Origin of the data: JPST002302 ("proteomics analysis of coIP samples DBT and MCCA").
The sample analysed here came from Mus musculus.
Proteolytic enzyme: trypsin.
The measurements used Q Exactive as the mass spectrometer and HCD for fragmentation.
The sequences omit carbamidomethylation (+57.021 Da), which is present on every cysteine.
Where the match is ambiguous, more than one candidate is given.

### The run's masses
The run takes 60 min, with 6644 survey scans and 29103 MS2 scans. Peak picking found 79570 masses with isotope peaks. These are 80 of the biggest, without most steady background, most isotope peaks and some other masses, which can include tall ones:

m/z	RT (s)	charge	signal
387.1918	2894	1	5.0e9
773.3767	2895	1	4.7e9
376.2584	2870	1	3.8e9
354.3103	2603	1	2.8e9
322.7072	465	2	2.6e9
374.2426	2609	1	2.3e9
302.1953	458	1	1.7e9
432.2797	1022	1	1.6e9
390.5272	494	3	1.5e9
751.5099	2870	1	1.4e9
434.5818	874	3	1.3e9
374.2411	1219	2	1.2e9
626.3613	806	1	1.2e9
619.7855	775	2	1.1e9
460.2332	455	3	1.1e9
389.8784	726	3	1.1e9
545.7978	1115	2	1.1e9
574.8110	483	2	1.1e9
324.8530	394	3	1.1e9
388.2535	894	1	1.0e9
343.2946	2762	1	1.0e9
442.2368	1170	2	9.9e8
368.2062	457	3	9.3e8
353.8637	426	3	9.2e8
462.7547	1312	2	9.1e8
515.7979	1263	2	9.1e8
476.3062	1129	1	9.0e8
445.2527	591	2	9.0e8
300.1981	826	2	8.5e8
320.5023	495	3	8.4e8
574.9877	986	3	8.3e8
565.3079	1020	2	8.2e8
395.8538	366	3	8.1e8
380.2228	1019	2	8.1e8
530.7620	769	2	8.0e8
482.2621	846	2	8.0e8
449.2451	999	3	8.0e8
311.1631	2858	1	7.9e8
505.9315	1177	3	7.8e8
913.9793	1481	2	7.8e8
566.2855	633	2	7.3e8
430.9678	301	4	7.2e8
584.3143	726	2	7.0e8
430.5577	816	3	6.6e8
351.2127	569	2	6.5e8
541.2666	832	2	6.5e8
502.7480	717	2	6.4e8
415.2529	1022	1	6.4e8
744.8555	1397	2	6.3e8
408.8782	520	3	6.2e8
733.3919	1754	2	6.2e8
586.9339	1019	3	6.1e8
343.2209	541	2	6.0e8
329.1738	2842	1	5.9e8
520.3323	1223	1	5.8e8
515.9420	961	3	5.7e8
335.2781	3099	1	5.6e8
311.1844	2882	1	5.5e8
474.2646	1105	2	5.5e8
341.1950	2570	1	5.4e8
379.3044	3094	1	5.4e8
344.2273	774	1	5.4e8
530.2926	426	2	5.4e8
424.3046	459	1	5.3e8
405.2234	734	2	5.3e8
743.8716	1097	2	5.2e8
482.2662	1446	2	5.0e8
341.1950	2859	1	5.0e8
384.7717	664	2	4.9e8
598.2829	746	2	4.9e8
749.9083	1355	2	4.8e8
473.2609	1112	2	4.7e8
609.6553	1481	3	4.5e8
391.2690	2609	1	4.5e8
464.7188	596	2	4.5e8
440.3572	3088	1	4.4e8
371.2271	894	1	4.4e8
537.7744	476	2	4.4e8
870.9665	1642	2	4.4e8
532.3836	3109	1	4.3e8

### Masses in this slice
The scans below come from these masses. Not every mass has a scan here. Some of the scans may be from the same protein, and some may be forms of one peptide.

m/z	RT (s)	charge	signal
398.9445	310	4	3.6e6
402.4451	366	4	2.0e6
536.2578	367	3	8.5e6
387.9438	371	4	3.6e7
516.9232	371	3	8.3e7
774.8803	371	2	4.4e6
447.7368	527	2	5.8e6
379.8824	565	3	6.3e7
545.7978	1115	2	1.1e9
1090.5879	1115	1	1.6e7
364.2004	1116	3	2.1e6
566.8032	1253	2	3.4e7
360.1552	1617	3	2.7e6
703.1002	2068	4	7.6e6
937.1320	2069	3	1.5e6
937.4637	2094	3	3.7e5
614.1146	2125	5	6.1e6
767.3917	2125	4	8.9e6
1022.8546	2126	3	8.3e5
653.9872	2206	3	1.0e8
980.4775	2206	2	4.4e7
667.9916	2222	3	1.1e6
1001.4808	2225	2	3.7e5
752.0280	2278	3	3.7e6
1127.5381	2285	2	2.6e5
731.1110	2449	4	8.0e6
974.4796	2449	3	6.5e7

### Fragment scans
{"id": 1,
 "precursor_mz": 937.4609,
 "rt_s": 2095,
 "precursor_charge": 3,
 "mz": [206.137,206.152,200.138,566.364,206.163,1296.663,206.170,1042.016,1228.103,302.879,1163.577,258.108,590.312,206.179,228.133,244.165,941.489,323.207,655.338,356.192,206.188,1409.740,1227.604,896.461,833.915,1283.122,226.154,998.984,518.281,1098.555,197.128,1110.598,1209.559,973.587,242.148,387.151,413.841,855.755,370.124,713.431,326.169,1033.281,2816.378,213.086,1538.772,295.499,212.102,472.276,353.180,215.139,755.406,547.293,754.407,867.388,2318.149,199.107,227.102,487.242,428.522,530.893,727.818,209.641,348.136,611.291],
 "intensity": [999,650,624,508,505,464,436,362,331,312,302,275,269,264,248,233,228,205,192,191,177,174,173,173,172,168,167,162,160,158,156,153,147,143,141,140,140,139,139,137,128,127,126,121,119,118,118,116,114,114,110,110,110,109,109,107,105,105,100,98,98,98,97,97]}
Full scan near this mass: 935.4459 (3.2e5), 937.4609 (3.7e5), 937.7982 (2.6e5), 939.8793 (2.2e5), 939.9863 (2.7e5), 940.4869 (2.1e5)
What each peak is:
200.138: a(2)
228.133: b(2)
356.192: b(3)
387.151: internal-QEE
518.281: y(4)
547.293: y(10)-NH3²⁺
655.338: y(5)
754.407: y(6)
755.406: y(6) 13C
833.915: y(15)²⁺
1042.016: y(19)²⁺
1098.555: y(20)²⁺
1110.598: y(10)
1227.604: y(22)²⁺
1228.103: y(22)²⁺ 13C
1283.122: y(23)-NH3²⁺
1296.663: y(12)
1409.740: y(13)
Likeliest peptide: NLQEEISDLTEQLGEGGKNVHELEK with an M+1 precursor
Conf.: uncertain
Alternative assignments: NLQEEISDLTEQ[Deamidated]LGEGGKNVHELEK (outside chance)
Deamidation and a 13C precursor both add about 1 Da.
Protein: Myosin-6 (Myh6, Q02566), if the peptide is right

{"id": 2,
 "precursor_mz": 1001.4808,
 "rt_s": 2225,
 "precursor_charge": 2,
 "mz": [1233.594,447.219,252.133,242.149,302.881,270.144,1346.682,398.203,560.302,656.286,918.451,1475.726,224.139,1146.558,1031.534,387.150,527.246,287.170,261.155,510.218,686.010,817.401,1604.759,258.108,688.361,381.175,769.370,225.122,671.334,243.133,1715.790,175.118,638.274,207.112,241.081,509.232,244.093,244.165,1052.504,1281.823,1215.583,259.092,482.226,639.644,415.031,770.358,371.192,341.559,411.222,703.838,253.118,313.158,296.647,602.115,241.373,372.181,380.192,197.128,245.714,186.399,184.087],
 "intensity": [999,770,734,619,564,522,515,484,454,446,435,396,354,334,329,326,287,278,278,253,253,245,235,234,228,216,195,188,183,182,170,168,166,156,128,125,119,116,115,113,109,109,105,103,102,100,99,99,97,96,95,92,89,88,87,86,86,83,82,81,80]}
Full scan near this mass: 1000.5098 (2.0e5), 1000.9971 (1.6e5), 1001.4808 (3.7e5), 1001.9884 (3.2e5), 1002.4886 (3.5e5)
What each peak is: no ion series assigned
Likeliest peptide: unassigned

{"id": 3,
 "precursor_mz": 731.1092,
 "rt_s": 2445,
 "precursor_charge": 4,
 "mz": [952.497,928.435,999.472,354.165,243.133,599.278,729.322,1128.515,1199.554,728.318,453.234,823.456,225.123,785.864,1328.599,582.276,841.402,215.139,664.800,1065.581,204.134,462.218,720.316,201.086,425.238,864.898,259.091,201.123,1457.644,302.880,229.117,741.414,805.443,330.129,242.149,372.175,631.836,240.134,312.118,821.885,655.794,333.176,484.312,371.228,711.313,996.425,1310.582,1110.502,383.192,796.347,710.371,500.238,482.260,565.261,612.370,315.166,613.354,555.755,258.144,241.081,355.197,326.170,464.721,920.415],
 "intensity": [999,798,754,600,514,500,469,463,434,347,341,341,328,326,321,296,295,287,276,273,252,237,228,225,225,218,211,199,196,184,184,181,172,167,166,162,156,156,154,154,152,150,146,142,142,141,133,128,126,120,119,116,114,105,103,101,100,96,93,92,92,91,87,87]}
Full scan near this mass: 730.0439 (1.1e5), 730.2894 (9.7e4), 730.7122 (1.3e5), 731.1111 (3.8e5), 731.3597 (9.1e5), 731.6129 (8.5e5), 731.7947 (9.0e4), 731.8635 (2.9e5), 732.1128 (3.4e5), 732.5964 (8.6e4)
What each peak is:
201.086: internal-EA
201.123: internal-SL
204.134: y(2)
215.139: internal-LE-CO
225.123: b(2)
229.117: internal-EV
240.134: internal-EK-H2O
241.081: internal-EE-H2O
242.149: internal-LQ
243.133: internal-LE
258.144: internal-EK
259.091: internal-EE
312.118: internal-EEA-H2O
315.166: y(3)-H2O
326.170: a(3)
330.129: internal-EEA
333.176: y(3)
354.165: b(3)
371.228: internal-EKL
372.175: internal-LEE
425.238: a(4)
453.234: b(4)
462.218: y(4)
464.721: y(8)²⁺
484.312: internal-KLEL
500.238: y(9)²⁺
555.755: y(10)-H2O²⁺
582.276: b(5)
599.278: y(5)
631.836: b(11)-H2O²⁺
655.794: y(12)-H2O²⁺
664.800: y(12)²⁺
710.371: b(6)
720.316: y(13)-H2O²⁺
728.318: y(6)
729.322: y(13)²⁺
785.864: y(14)²⁺
805.443: b(7)-H2O
823.456: b(7)
841.402: y(7)
864.898: y(16)²⁺
920.415: y(17)-NH3²⁺
928.435: y(8)
952.497: b(8)
999.472: y(9)
1065.581: b(9)
1110.502: y(10)-H2O
1128.515: y(10)
1199.554: y(11)
1310.582: y(12)-H2O
1328.599: y(12)
1457.644: y(13)
Likeliest peptide: [Gln->pyro-Glu]-QLEVEKLELQSALEEAEASLEHEEGK
Conf.: secure
Alternative assignments: none found
Protein: Myosin-6 (Myh6, Q02566)

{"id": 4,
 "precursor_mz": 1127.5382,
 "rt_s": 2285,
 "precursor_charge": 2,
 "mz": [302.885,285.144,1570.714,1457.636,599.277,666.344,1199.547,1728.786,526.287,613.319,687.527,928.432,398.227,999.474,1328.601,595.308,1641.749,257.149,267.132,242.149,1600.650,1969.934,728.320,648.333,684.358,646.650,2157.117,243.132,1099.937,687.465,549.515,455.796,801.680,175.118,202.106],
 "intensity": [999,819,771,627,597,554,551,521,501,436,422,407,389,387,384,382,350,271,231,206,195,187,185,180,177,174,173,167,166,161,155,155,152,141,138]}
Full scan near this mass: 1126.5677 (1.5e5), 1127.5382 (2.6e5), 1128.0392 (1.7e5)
Against scan 3, the neutral mass is about 667.35 Da lighter. Shared peaks include that scan's y(5), y(6), y(8), y(9), y(11), y(12) and y(13). Moved by the same mass: that scan's b(8) to 285.144 (b(2) here), b(9) to 398.227 (b(3) here).
What each peak is:
242.149: internal-LQ
243.132: internal-EL
257.149: a(2)
267.132: b(2)-H2O
285.144: b(2)
398.227: b(3)
526.287: b(4)
595.308: b(5)-H2O
599.277: y(5)
613.319: b(5)
666.344: b(6)-H2O
684.358: b(6)
728.320: y(6)
928.432: y(8)
999.474: y(9)
1199.547: y(11)
1328.601: y(12)
1457.636: y(13)
1570.714: y(14)
1641.749: y(15)
1728.786: y(16)
1969.934: y(18)
Likeliest peptide: [Acetyl]-LELQSALEEAEASLEHEEGK
Conf.: probable
Alternative assignments: none found
Protein: Myosin-6 (Myh6, Q02566) (or a close relative)

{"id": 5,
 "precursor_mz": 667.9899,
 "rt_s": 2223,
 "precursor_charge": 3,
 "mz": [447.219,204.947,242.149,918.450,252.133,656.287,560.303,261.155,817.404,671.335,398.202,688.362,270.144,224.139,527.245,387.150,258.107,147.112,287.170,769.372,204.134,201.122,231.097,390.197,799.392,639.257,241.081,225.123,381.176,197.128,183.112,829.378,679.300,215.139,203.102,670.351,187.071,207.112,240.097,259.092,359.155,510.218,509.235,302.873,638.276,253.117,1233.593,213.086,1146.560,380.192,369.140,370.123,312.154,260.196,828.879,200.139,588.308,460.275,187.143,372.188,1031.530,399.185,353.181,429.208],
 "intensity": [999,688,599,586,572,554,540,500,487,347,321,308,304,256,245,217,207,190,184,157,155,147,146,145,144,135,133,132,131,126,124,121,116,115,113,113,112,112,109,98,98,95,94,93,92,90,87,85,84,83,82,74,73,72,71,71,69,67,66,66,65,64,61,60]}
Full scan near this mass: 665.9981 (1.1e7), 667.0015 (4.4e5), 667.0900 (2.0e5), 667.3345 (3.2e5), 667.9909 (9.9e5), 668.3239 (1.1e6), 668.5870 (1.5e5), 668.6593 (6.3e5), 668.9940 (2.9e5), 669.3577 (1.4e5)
What each peak is:
147.112: y(1)
183.112: internal-IS-H2O
187.071: internal-GE
187.143: internal-LT-CO
197.128: internal-LT-H2O
201.122: internal-IS
203.102: internal-TE-CO
204.134: y(2)
213.086: internal-TE-H2O
215.139: internal-LT
231.097: internal-TE
240.097: internal-QE-H2O
241.081: internal-EE-H2O
242.149: a(2)
252.133: b(2)-H2O
253.117: b(2)-NH3
258.107: internal-QE
259.092: internal-EE
261.155: y(3)
270.144: b(2)
359.155: internal-TEQ
369.140: internal-QEE-H2O
372.188: y(4)-H2O
380.192: b(3)-H2O
381.176: b(3)-NH3
387.150: internal-QEE
390.197: y(4)
398.202: b(3)
429.208: y(5)-H2O
447.219: y(5)
509.235: b(4)-H2O
510.218: b(4)-NH3
527.245: b(4)
560.303: y(6)
638.276: b(5)-H2O
639.257: b(5)-NH3
656.287: b(5)
670.351: y(7)-H2O
671.335: y(7)-NH3
688.362: y(7)
769.372: b(6)
799.392: y(8)-H2O
817.404: y(8)
918.450: y(9)
1031.530: y(10)
1146.560: y(11)
1233.593: y(12)
Likeliest peptide: [Acetyl]-NLQEEISDLTEQLGEGGK
Conf.: uncertain
Alternative assignments: none found
Protein: Myosin-6 (Myh6, Q02566), if the peptide is right

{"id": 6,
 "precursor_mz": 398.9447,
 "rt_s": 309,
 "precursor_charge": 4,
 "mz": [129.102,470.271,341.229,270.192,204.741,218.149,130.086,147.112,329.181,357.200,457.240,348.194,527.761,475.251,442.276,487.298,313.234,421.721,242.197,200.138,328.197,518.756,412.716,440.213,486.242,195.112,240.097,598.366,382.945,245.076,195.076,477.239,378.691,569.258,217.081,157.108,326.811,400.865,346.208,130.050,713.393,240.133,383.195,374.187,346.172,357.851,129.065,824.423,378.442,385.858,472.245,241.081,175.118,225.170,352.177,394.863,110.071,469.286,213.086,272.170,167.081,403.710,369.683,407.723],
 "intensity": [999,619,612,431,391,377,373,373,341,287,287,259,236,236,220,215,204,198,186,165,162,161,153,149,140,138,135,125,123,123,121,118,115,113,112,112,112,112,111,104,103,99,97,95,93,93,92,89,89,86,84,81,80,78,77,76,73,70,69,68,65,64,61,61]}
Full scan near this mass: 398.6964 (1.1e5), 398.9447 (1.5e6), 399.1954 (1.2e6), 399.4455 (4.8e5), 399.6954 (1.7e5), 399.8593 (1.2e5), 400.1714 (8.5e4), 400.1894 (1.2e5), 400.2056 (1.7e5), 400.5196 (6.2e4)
What each peak is:
129.102: a(1)
130.086: y(1)-NH3
147.112: y(1)
218.149: y(2)
329.181: y(3)-NH3
346.208: y(3)
348.194: b(6)-H2O²⁺
357.200: b(6)²⁺
382.945: precursor-CH4SO⁴⁺
383.195: precursor-CH4SO⁴⁺ 13C
412.716: b(7)-H2O²⁺
421.721: b(7)²⁺
457.240: y(4)-H2O
470.271: b(4)
475.251: y(4)
477.239: b(8)-H2O²⁺
486.242: b(8)²⁺
598.366: b(5)
713.393: b(6)
824.423: b(7)-H2O
Likeliest peptide: [Formyl]-KLAEKDEEM[Oxidation]EQAK
Conf.: favoured
Alternative assignments: KLAEK[Formyl]DEEM[Oxidation]EQAK (outside chance)
Positional isomers that this scan does not fully resolve.
Protein: Myosin-6 (Myh6, Q02566) (or a close relative)

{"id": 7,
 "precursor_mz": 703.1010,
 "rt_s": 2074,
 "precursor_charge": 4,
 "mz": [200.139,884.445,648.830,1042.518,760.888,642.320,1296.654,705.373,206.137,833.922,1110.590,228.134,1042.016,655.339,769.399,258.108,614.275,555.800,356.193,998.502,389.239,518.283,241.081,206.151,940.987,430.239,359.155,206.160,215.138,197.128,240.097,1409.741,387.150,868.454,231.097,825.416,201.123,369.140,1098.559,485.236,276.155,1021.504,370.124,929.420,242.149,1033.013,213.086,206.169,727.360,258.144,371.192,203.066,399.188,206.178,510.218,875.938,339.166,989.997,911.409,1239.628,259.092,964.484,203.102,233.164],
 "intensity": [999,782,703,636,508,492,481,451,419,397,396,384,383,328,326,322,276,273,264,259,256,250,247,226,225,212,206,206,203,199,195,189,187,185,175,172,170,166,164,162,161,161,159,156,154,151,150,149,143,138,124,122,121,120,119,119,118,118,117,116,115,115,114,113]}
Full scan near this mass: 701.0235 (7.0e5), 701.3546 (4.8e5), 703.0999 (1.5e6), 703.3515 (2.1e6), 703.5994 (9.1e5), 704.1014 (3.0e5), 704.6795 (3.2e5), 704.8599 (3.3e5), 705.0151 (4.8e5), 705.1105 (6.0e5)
What each peak is:
197.128: internal-LT-H2O
200.139: a(2)
201.123: internal-IS
203.066: internal-SD
203.102: internal-TE-CO
213.086: internal-TE-H2O
215.138: internal-LT
228.134: b(2)
231.097: internal-TE
240.097: internal-QE-H2O
241.081: internal-EE-H2O
242.149: internal-LQ
258.108: internal-QE
258.144: y(2)-H2O
259.092: internal-EE
276.155: y(2)
339.166: b(3)-NH3
356.193: b(3)
359.155: internal-TEQ
369.140: internal-QEE-H2O
371.192: internal-LQE
387.150: internal-QEE
389.239: y(3)
485.236: b(4)
518.283: y(4)
555.800: y(10)²⁺
614.275: b(5)
648.830: y(12)²⁺
655.339: y(5)
705.373: y(13)²⁺
727.360: b(6)
760.888: y(14)-NH3²⁺
769.399: y(14)²⁺
825.416: y(15)-NH3²⁺
833.922: y(15)²⁺
868.454: y(7)
875.938: y(16)-NH3²⁺
884.445: y(16)²⁺
911.409: b(8)-H2O
929.420: b(8)
940.987: y(17)²⁺
989.997: y(18)-NH3²⁺
998.502: y(18)²⁺
1033.013: y(19)-H2O²⁺
1042.016: y(19)²⁺
1042.518: y(19)²⁺ 13C
1098.559: y(20)²⁺
1110.590: y(10)
1239.628: y(11)
1296.654: y(12)
1409.741: y(13)
Likeliest peptide: NLQEEISDLTEQLGEGGKNVHELEK
Conf.: secure
Alternative assignments: none found
Protein: Myosin-6 (Myh6, Q02566)

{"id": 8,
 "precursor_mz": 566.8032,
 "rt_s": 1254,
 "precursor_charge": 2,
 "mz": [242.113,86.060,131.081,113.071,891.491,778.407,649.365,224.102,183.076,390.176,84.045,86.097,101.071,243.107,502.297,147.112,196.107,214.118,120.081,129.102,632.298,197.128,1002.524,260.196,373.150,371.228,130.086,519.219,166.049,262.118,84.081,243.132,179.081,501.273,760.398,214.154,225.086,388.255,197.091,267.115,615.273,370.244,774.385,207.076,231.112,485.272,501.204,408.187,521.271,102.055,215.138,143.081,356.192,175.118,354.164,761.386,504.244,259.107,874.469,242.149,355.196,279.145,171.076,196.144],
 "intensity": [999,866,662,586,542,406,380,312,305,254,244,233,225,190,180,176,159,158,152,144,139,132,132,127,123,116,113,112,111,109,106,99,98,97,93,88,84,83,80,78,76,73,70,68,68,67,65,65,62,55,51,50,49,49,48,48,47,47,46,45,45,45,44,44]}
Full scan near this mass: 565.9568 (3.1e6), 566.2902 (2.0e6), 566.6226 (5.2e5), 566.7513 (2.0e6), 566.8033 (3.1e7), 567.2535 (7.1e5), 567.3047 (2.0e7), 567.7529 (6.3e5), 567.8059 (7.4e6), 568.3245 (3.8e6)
What each peak is:
84.045: imm E-H2O
84.081: imm K-NH3
86.060: a(1)
86.097: imm L/I
101.071: imm Q
102.055: imm E
120.081: imm F
129.102: y(1)-H2O
130.086: y(1)-NH3
147.112: y(1)
214.118: a(2)
214.154: internal-QL-CO
215.138: internal-LE-CO
224.102: b(2)-H2O
225.086: b(2)-NH3
242.113: b(2)
242.149: internal-QL
243.107: internal-NQ
243.132: internal-LE
260.196: y(2)
262.118: internal-FN
355.196: b(3)
356.192: internal-NQI
370.244: y(3)-H2O
371.228: y(3)-NH3
388.255: y(3)
390.176: internal-FNQ
485.272: y(4)-NH3
501.273: y(8)-H2O²⁺
502.297: y(4)
504.244: internal-LEFN
519.219: internal-EFNQ
649.365: y(5)
760.398: y(6)-H2O
761.386: y(6)-NH3
778.407: y(6)
874.469: y(7)-NH3
891.491: y(7)
1002.524: y(8)-NH3
Likeliest peptide: [Acetyl]-AQLEFNQIK
Conf.: probable
Alternative assignments: none found
Protein: Myosin-6 (Myh6, Q02566) (or a close relative)

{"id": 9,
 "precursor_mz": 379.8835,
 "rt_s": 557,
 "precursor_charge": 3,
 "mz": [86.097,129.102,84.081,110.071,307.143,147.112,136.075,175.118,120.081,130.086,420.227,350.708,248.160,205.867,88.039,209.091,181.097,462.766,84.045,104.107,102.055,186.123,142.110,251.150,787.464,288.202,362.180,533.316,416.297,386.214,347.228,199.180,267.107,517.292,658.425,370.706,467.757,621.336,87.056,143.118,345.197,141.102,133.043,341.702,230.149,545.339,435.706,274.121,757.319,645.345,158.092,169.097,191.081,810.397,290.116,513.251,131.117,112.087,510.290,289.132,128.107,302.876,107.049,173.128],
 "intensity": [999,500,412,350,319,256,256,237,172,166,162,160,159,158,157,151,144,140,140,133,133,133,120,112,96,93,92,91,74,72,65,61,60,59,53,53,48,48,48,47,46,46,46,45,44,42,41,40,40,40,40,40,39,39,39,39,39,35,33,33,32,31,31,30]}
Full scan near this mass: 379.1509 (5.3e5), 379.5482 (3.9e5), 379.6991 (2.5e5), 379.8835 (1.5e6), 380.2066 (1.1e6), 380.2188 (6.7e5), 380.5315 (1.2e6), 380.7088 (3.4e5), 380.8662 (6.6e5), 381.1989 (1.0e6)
What each peak is:
84.045: imm E-H2O
84.081: imm K-NH3
86.097: imm L/I
87.056: a(1)
102.055: imm E
110.071: imm H
112.087: imm R-NH3
158.092: y(1)-NH3
175.118: y(1)
186.123: a(2)
288.202: y(2)
416.297: y(3)
462.766: y(7)²⁺
545.339: y(4)
658.425: y(5)
787.464: y(6)
Likeliest peptide: NVHELEKIR
Conf.: secure
Alternative assignments: none found
Protein: Myosin-6 (Myh6, Q02566)

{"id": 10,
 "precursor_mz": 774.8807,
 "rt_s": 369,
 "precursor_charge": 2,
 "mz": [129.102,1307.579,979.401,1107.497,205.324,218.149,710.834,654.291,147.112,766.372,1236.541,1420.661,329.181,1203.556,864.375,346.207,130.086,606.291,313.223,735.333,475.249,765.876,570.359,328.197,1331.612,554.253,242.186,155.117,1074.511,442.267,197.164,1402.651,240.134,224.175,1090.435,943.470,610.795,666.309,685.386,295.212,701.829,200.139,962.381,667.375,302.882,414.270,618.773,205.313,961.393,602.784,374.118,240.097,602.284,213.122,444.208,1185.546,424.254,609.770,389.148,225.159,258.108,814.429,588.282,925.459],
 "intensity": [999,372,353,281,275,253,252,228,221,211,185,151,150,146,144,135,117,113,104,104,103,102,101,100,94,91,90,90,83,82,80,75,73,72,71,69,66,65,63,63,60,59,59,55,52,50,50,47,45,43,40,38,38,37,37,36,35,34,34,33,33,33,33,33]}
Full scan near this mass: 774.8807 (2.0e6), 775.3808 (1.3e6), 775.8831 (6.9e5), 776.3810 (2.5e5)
What each peak is:
129.102: y(1)-H2O
130.086: y(1)-NH3
147.112: y(1)
200.139: y(2)-H2O
218.149: y(2)
224.175: b(2)-H2O
225.159: b(2)-NH3
240.097: internal-EQ-H2O
242.186: b(2)
258.108: internal-EQ
295.212: b(3)-H2O
313.223: b(3)
328.197: y(3)-H2O
329.181: y(3)-NH3
346.207: y(3)
374.118: internal-DEE
389.148: internal-MEQ
414.270: a(4)
424.254: b(4)-H2O
442.267: b(4)
444.208: internal-AEKD
475.249: y(4)
554.253: y(9)²⁺
570.359: b(5)
588.282: y(5)-H2O
602.284: b(10)²⁺
602.784: b(10)²⁺ 13C
606.291: y(5)
609.770: y(10)-H2O²⁺
618.773: y(10)²⁺
654.291: y(11)²⁺
666.309: b(11)²⁺
667.375: b(6)-H2O
685.386: b(6)
701.829: b(12)²⁺
710.834: y(12)²⁺
735.333: y(6)
765.876: precursor-H2O²⁺
766.372: precursor-NH3²⁺
814.429: b(7)
864.375: y(7)
925.459: b(8)-H2O
943.470: b(8)
961.393: y(8)-H2O
962.381: y(8)-NH3
979.401: y(8)
1074.511: b(9)
1107.497: y(9)
1185.546: b(10)-H2O
1203.556: b(10)
1236.541: y(10)
1307.579: y(11)
1331.612: b(11)
1402.651: b(12)
1420.661: y(12)
Likeliest peptide: KLAEKDEEMEQAK
Conf.: secure
Alternative assignments: none found
Protein: Myosin-6 (Myh6, Q02566) (or a close relative)

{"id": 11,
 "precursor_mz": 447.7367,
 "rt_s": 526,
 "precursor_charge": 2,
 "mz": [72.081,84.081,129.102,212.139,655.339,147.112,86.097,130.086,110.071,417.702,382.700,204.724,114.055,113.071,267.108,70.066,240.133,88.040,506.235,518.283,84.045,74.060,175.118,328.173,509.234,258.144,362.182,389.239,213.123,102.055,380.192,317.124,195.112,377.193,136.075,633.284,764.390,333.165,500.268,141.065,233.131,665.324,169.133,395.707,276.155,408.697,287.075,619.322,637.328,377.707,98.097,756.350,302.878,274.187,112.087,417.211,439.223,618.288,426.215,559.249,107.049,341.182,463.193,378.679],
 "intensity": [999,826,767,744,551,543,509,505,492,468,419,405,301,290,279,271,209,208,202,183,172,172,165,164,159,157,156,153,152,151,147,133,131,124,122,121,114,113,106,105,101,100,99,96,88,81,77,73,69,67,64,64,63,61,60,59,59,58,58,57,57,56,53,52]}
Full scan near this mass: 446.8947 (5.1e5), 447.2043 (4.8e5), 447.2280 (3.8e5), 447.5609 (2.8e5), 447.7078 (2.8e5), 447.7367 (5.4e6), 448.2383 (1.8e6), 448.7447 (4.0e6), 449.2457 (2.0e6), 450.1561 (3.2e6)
Compared with scan 7, the neutral mass is about 1914.92 Da lighter. Shared peaks include that scan's y(2), y(3), y(4) and y(5).
What each peak is:
72.081: imm V
84.045: imm E-H2O
84.081: imm K-NH3
86.097: imm L/I
102.055: imm E
110.071: imm H
113.071: a(1)
129.102: y(1)-H2O
130.086: y(1)-NH3
141.065: b(1)
147.112: y(1)
212.139: a(2)
240.133: b(2)
258.144: y(2)-H2O
267.108: internal-HE
276.155: y(2)
328.173: y(5)²⁺
362.182: internal-HEL-H2O
377.193: b(3)
377.707: y(6)²⁺
380.192: internal-HEL
389.239: y(3)
439.223: precursor-NH3²⁺
500.268: y(4)-H2O
506.235: b(4)
509.234: internal-HELE
518.283: y(4)
619.322: b(5)
637.328: y(5)-H2O
655.339: y(5)
Likeliest peptide: [Delta:H(2)C(2)]-NVHELEK
Conf.: probable
Alternative assignments: none found
Protein: Myosin-6 (Myh6, Q02566) (or a close relative)

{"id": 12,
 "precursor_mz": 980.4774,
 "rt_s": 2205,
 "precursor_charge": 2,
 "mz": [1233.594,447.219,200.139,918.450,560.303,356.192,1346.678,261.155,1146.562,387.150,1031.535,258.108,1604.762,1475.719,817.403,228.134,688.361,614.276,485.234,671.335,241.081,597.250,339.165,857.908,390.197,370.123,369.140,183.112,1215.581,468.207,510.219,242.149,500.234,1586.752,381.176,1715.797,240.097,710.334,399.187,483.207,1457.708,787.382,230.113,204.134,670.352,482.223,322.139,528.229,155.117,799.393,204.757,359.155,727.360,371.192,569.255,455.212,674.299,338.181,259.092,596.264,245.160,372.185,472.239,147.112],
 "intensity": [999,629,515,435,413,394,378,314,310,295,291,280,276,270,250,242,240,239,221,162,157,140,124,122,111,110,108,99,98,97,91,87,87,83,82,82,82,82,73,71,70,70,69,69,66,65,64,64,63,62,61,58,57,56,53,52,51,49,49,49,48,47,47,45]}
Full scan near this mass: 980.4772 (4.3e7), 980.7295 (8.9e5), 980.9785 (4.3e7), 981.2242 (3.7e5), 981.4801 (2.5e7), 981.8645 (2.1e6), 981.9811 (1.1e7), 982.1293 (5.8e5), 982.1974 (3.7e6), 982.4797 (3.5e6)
Compared with scan 7, the neutral mass is about 849.43 Da lighter. The peaks in common include that scan's b(2), b(3), b(4), b(5) and b(6). Moved by the same mass: scan 7's y(10) to 261.155 (y(3) here), y(11) to 390.197 (y(4) here), y(12) to 447.219 (y(5) here), y(13) to 560.303 (y(6) here).
What each peak is:
147.112: y(1)
200.139: a(2)
204.134: y(2)
228.134: b(2)
230.113: internal-QE-CO
240.097: internal-QE-H2O
241.081: internal-EE-H2O
242.149: internal-LQ
258.108: internal-QE
259.092: internal-EE
261.155: y(3)
338.181: b(3)-H2O
339.165: b(3)-NH3
356.192: b(3)
359.155: internal-TEQ
369.140: internal-QEE-H2O
371.192: internal-LQE
372.185: y(4)-H2O
387.150: internal-QEE
390.197: y(4)
447.219: y(5)
468.207: b(4)-NH3
472.239: internal-LTEQ
485.234: b(4)
500.234: internal-LQEE
560.303: y(6)
596.264: b(5)-H2O
597.250: b(5)-NH3
614.276: b(5)
670.352: y(7)-H2O
671.335: y(7)-NH3
688.361: y(7)
710.334: b(6)-NH3
727.360: b(6)
799.393: y(8)-H2O
817.403: y(8)
857.908: y(16)-H2O²⁺
918.450: y(9)
1031.535: y(10)
1146.562: y(11)
1215.581: y(12)-H2O
1233.594: y(12)
1346.678: y(13)
1457.708: y(14)-H2O
1475.719: y(14)
1586.752: y(15)-H2O
1604.762: y(15)
1715.797: y(16)-NH3
Likeliest peptide: NLQEEISDLTEQLGEGGK
Conf.: secure
Alternative assignments: none found
Protein: Myosin-6 (Myh6, Q02566)

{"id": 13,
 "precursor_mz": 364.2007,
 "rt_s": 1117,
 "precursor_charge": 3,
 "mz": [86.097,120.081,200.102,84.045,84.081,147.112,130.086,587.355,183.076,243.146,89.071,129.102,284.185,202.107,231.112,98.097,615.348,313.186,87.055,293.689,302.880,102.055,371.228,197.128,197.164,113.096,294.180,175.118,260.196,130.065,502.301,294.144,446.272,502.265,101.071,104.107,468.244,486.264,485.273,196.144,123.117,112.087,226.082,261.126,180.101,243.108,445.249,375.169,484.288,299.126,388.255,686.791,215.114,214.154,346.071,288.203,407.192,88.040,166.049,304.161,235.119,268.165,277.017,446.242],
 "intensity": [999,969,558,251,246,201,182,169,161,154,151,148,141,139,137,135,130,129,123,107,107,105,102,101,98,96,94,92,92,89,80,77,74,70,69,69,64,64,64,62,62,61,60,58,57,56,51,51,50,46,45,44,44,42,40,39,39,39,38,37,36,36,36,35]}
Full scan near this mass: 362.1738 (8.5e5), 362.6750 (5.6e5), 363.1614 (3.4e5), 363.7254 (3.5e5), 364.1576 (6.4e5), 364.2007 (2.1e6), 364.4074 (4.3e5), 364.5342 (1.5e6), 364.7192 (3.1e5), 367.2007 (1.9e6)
Relative to scan 8, this peptide measures about 42.01 Da lighter. Shared peaks include scan 8's y(1), y(2), y(3) and y(4). Shifted by that mass: that scan's b(2) to 200.102, b(3) to 313.186.
What each peak is:
84.045: imm E-H2O
84.081: imm K-NH3
86.097: imm L/I
87.055: imm N
101.071: imm Q
102.055: imm E
120.081: imm F
129.102: y(1)-H2O
130.086: y(1)-NH3
147.112: y(1)
183.076: b(2)-NH3
200.102: b(2)
215.114: internal-NQ-CO
243.108: internal-NQ
260.196: y(2)
313.186: b(3)
371.228: y(3)-NH3
388.255: y(3)
484.288: y(4)-H2O
485.273: y(4)-NH3
502.301: y(4)
Likeliest peptide: AQLEFNQIK
Conf.: secure
Alternative assignments: none found
Protein: Myosin-6 (Myh6, Q02566) (or a close relative)

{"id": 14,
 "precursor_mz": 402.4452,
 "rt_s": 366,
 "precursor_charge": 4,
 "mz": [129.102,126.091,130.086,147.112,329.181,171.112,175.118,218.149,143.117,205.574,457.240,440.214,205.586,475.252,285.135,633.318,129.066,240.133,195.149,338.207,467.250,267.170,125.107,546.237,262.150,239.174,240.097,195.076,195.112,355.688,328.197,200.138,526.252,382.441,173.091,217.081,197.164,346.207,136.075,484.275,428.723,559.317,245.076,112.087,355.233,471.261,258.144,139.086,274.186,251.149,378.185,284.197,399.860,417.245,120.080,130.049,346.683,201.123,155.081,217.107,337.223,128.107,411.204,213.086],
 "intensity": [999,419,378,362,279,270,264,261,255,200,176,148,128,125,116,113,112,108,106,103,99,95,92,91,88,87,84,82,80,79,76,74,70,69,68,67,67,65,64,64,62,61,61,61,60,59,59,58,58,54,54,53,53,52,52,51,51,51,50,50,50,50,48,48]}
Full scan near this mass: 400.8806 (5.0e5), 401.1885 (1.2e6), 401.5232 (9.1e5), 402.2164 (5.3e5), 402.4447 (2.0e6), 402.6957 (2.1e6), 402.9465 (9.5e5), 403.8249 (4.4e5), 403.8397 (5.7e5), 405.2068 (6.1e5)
Against scan 10, the neutral mass is about 58.00 Da heavier. Recurring here: that scan's y(1), y(2), y(3) and y(4).
What each peak is:
129.102: y(1)-H2O
130.086: y(1)-NH3
143.117: a(1)
147.112: y(1)
171.112: b(1)
200.138: y(2)-H2O
201.123: y(2)-NH3
218.149: y(2)
267.170: b(2)-NH3
284.197: b(2)
328.197: y(3)-H2O
329.181: y(3)-NH3
337.223: b(3)-H2O
338.207: b(3)-NH3
346.207: y(3)
355.233: b(3)
355.688: b(6)-NH3²⁺
428.723: b(7)²⁺
457.240: y(4)-H2O
467.250: b(4)-NH3
475.252: y(4)
484.275: b(4)
Likeliest peptide: [Acetyl]-KLAEKDEEM[Oxidation]EQAK
Conf.: probable
Alternative assignments: none found
Protein: Myosin-6 (Myh6, Q02566) (or a close relative)

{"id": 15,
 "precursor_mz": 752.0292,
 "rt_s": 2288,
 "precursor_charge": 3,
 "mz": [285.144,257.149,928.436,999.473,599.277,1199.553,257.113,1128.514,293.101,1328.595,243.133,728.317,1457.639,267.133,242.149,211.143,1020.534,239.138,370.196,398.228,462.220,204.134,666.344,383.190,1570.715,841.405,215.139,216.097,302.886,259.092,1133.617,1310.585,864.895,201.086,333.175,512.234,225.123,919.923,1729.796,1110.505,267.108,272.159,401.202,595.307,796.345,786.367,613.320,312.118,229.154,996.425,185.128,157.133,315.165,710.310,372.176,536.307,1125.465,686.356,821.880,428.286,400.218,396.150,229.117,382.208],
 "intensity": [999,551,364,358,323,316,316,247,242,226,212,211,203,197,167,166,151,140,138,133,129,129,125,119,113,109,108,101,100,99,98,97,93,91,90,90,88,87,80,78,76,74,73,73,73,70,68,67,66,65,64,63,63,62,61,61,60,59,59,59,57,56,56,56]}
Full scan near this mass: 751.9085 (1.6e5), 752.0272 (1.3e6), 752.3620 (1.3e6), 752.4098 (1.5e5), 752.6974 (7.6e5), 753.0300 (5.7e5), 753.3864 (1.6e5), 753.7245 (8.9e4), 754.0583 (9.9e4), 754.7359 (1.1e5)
The same neutral mass as scan 4, in a different charge state and at about the same time. Recurring here: that scan's y(5), y(6), y(8), y(9), y(11), y(12), y(13) and y(14).
What each peak is:
157.133: internal-AL-CO
185.128: internal-AL
201.086: internal-EA
204.134: y(2)
215.139: internal-EL-CO
216.097: internal-QS
225.123: internal-EL-H2O
242.149: internal-LQ
243.133: internal-EL
257.149: a(2)
259.092: internal-EE
267.108: internal-EH
267.133: b(2)-H2O
272.159: internal-SAL
285.144: b(2)
315.165: y(3)-H2O
333.175: y(3)
372.176: internal-LEE
396.150: internal-EHE
398.228: b(3)
400.218: internal-LQSA
401.202: internal-SALE
462.220: y(4)
595.307: b(5)-H2O
599.277: y(5)
613.320: b(5)
666.344: b(6)-H2O
710.310: y(6)-H2O
728.317: y(6)
841.405: y(7)
864.895: y(16)²⁺
919.923: y(17)-H2O²⁺
928.436: y(8)
999.473: y(9)
1110.505: y(10)-H2O
1128.514: y(10)
1199.553: y(11)
1310.585: y(12)-H2O
1328.595: y(12)
1457.639: y(13)
1570.715: y(14)
Likeliest peptide: [Acetyl]-LELQSALEEAEASLEHEEGK
Conf.: probable
Alternative assignments: none found
Protein: Myosin-6 (Myh6, Q02566) (or a close relative)

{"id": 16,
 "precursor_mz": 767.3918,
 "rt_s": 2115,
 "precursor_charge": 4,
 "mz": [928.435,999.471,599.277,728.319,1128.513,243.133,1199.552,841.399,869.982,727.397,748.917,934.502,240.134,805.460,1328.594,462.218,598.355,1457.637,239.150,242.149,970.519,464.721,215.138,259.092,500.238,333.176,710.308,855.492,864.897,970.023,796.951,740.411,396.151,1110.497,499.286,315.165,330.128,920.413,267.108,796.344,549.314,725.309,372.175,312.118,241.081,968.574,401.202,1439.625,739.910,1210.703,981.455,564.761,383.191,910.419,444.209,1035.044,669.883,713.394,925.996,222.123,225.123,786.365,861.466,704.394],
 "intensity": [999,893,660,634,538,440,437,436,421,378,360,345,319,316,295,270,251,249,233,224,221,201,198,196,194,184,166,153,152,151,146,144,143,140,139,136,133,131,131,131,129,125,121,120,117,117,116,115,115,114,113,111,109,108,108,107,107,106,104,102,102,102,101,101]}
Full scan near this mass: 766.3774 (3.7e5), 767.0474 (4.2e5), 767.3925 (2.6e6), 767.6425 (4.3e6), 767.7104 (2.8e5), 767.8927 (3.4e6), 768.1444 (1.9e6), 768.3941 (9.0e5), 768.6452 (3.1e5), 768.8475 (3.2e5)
Against scan 3, the neutral mass is about 145.13 Da heavier. Shared peaks include scan 3's y(8)²⁺, y(9), y(9)²⁺, y(10), y(11), y(12), y(13) and y(16)²⁺. Shifted by that mass: that scan's b(3) to 499.286 (b(4) here), b(4) to 598.355 (b(5) here), b(5) to 727.397 (b(6) here), b(6) to 855.492 (b(7) here), b(7) to 968.574 (b(8) here).
What each peak is:
215.138: internal-LE-CO
225.123: internal-LE-H2O
239.150: b(2)-H2O
240.134: b(2)-NH3
241.081: internal-EE-H2O
242.149: internal-QL
243.133: internal-LE
259.092: internal-EE
267.108: internal-EH
312.118: internal-EEA-H2O
315.165: y(3)-H2O
330.128: internal-EEA
333.176: y(3)
372.175: internal-LEE
396.151: internal-EHE
401.202: internal-SALE
444.209: y(4)-H2O
462.218: y(4)
464.721: y(8)²⁺
499.286: b(4)
500.238: y(9)²⁺
549.314: b(9)²⁺
564.761: y(10)²⁺
598.355: b(5)
599.277: y(5)
669.883: b(11)²⁺
704.394: b(12)-H2O²⁺
710.308: y(6)-H2O
713.394: b(12)²⁺
727.397: b(6)
728.319: y(6)
739.910: b(13)-H2O²⁺
740.411: b(13)-NH3²⁺
748.917: b(13)²⁺
796.951: b(14)-NH3²⁺
805.460: b(14)²⁺
841.399: y(7)
855.492: b(7)
861.466: b(15)-NH3²⁺
864.897: y(16)²⁺
869.982: b(15)²⁺
910.419: y(8)-H2O
920.413: y(17)-NH3²⁺
925.996: b(16)-NH3²⁺
928.435: y(8)
934.502: b(16)²⁺
968.574: b(8)
970.023: b(17)²⁺
970.519: b(17)²⁺ 13C
981.455: y(9)-H2O
999.471: y(9)
1110.497: y(10)-H2O
1128.513: y(10)
1199.552: y(11)
1210.703: b(10)
1328.594: y(12)
1439.625: y(13)-H2O
1457.637: y(13)
Likeliest peptide: KQLEVEKLELQSALEEAEASLEHEEGK
Conf.: secure
Alternative assignments: none found
Protein: Myosin-6 (Myh6, Q02566)

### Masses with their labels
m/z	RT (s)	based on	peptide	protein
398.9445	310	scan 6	[Formyl]-KLAEKDEEM[Oxidation]EQAK (site uncertain)	Myh6 (or a close relative)
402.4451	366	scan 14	[Acetyl]-KLAEKDEEM[Oxidation]EQAK	Myh6 (or a close relative)
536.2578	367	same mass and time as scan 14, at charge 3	[Acetyl]-KLAEKDEEM[Oxidation]EQAK	Myh6 (or a close relative)
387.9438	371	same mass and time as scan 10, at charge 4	KLAEKDEEMEQAK	Myh6 (or a close relative)
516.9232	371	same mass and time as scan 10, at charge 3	KLAEKDEEMEQAK	Myh6 (or a close relative)
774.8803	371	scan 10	KLAEKDEEMEQAK	Myh6 (or a close relative)
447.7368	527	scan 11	[Delta:H(2)C(2)]-NVHELEK	Myh6 (or a close relative)
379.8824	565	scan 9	NVHELEKIR	Myh6
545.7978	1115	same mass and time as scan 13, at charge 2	AQLEFNQIK	Myh6 (or a close relative)
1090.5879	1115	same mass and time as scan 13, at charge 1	AQLEFNQIK	Myh6 (or a close relative)
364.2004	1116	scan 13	AQLEFNQIK	Myh6 (or a close relative)
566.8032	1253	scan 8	[Acetyl]-AQLEFNQIK	Myh6 (or a close relative)
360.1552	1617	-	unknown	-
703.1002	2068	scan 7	NLQEEISDLTEQLGEGGKNVHELEK	Myh6
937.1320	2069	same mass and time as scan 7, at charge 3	NLQEEISDLTEQLGEGGKNVHELEK	Myh6
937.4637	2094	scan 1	NLQEEISDLTEQLGEGGKNVHELEK with an M+1 precursor (uncertain)	Myh6, if the peptide is right
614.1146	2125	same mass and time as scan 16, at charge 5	KQLEVEKLELQSALEEAEASLEHEEGK	Myh6
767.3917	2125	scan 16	KQLEVEKLELQSALEEAEASLEHEEGK	Myh6
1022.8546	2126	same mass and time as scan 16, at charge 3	KQLEVEKLELQSALEEAEASLEHEEGK	Myh6
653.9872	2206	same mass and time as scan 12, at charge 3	NLQEEISDLTEQLGEGGK	Myh6
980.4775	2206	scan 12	NLQEEISDLTEQLGEGGK	Myh6
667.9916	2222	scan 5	[Acetyl]-NLQEEISDLTEQLGEGGK (uncertain)	Myh6, if the peptide is right
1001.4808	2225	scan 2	unknown	-
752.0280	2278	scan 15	[Acetyl]-LELQSALEEAEASLEHEEGK	Myh6 (or a close relative)
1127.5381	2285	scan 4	[Acetyl]-LELQSALEEAEASLEHEEGK	Myh6 (or a close relative)
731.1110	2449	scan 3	[Gln->pyro-Glu]-QLEVEKLELQSALEEAEASLEHEEGK	Myh6
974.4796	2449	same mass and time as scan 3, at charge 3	[Gln->pyro-Glu]-QLEVEKLELQSALEEAEASLEHEEGK	Myh6

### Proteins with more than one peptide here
- Scans 3, 4, 6, 7, 8, 9, 10, 11, 12, 13, 14, 15 and 16: 9 peptides of Myosin-6 (Myh6, Q02566). These scans cover residues 1506-1559, 1563-1571 and 1577-1589 of its 1938 residues. 4 of the peptides could also come from a close relative. Scans 1 and 5 may belong here too.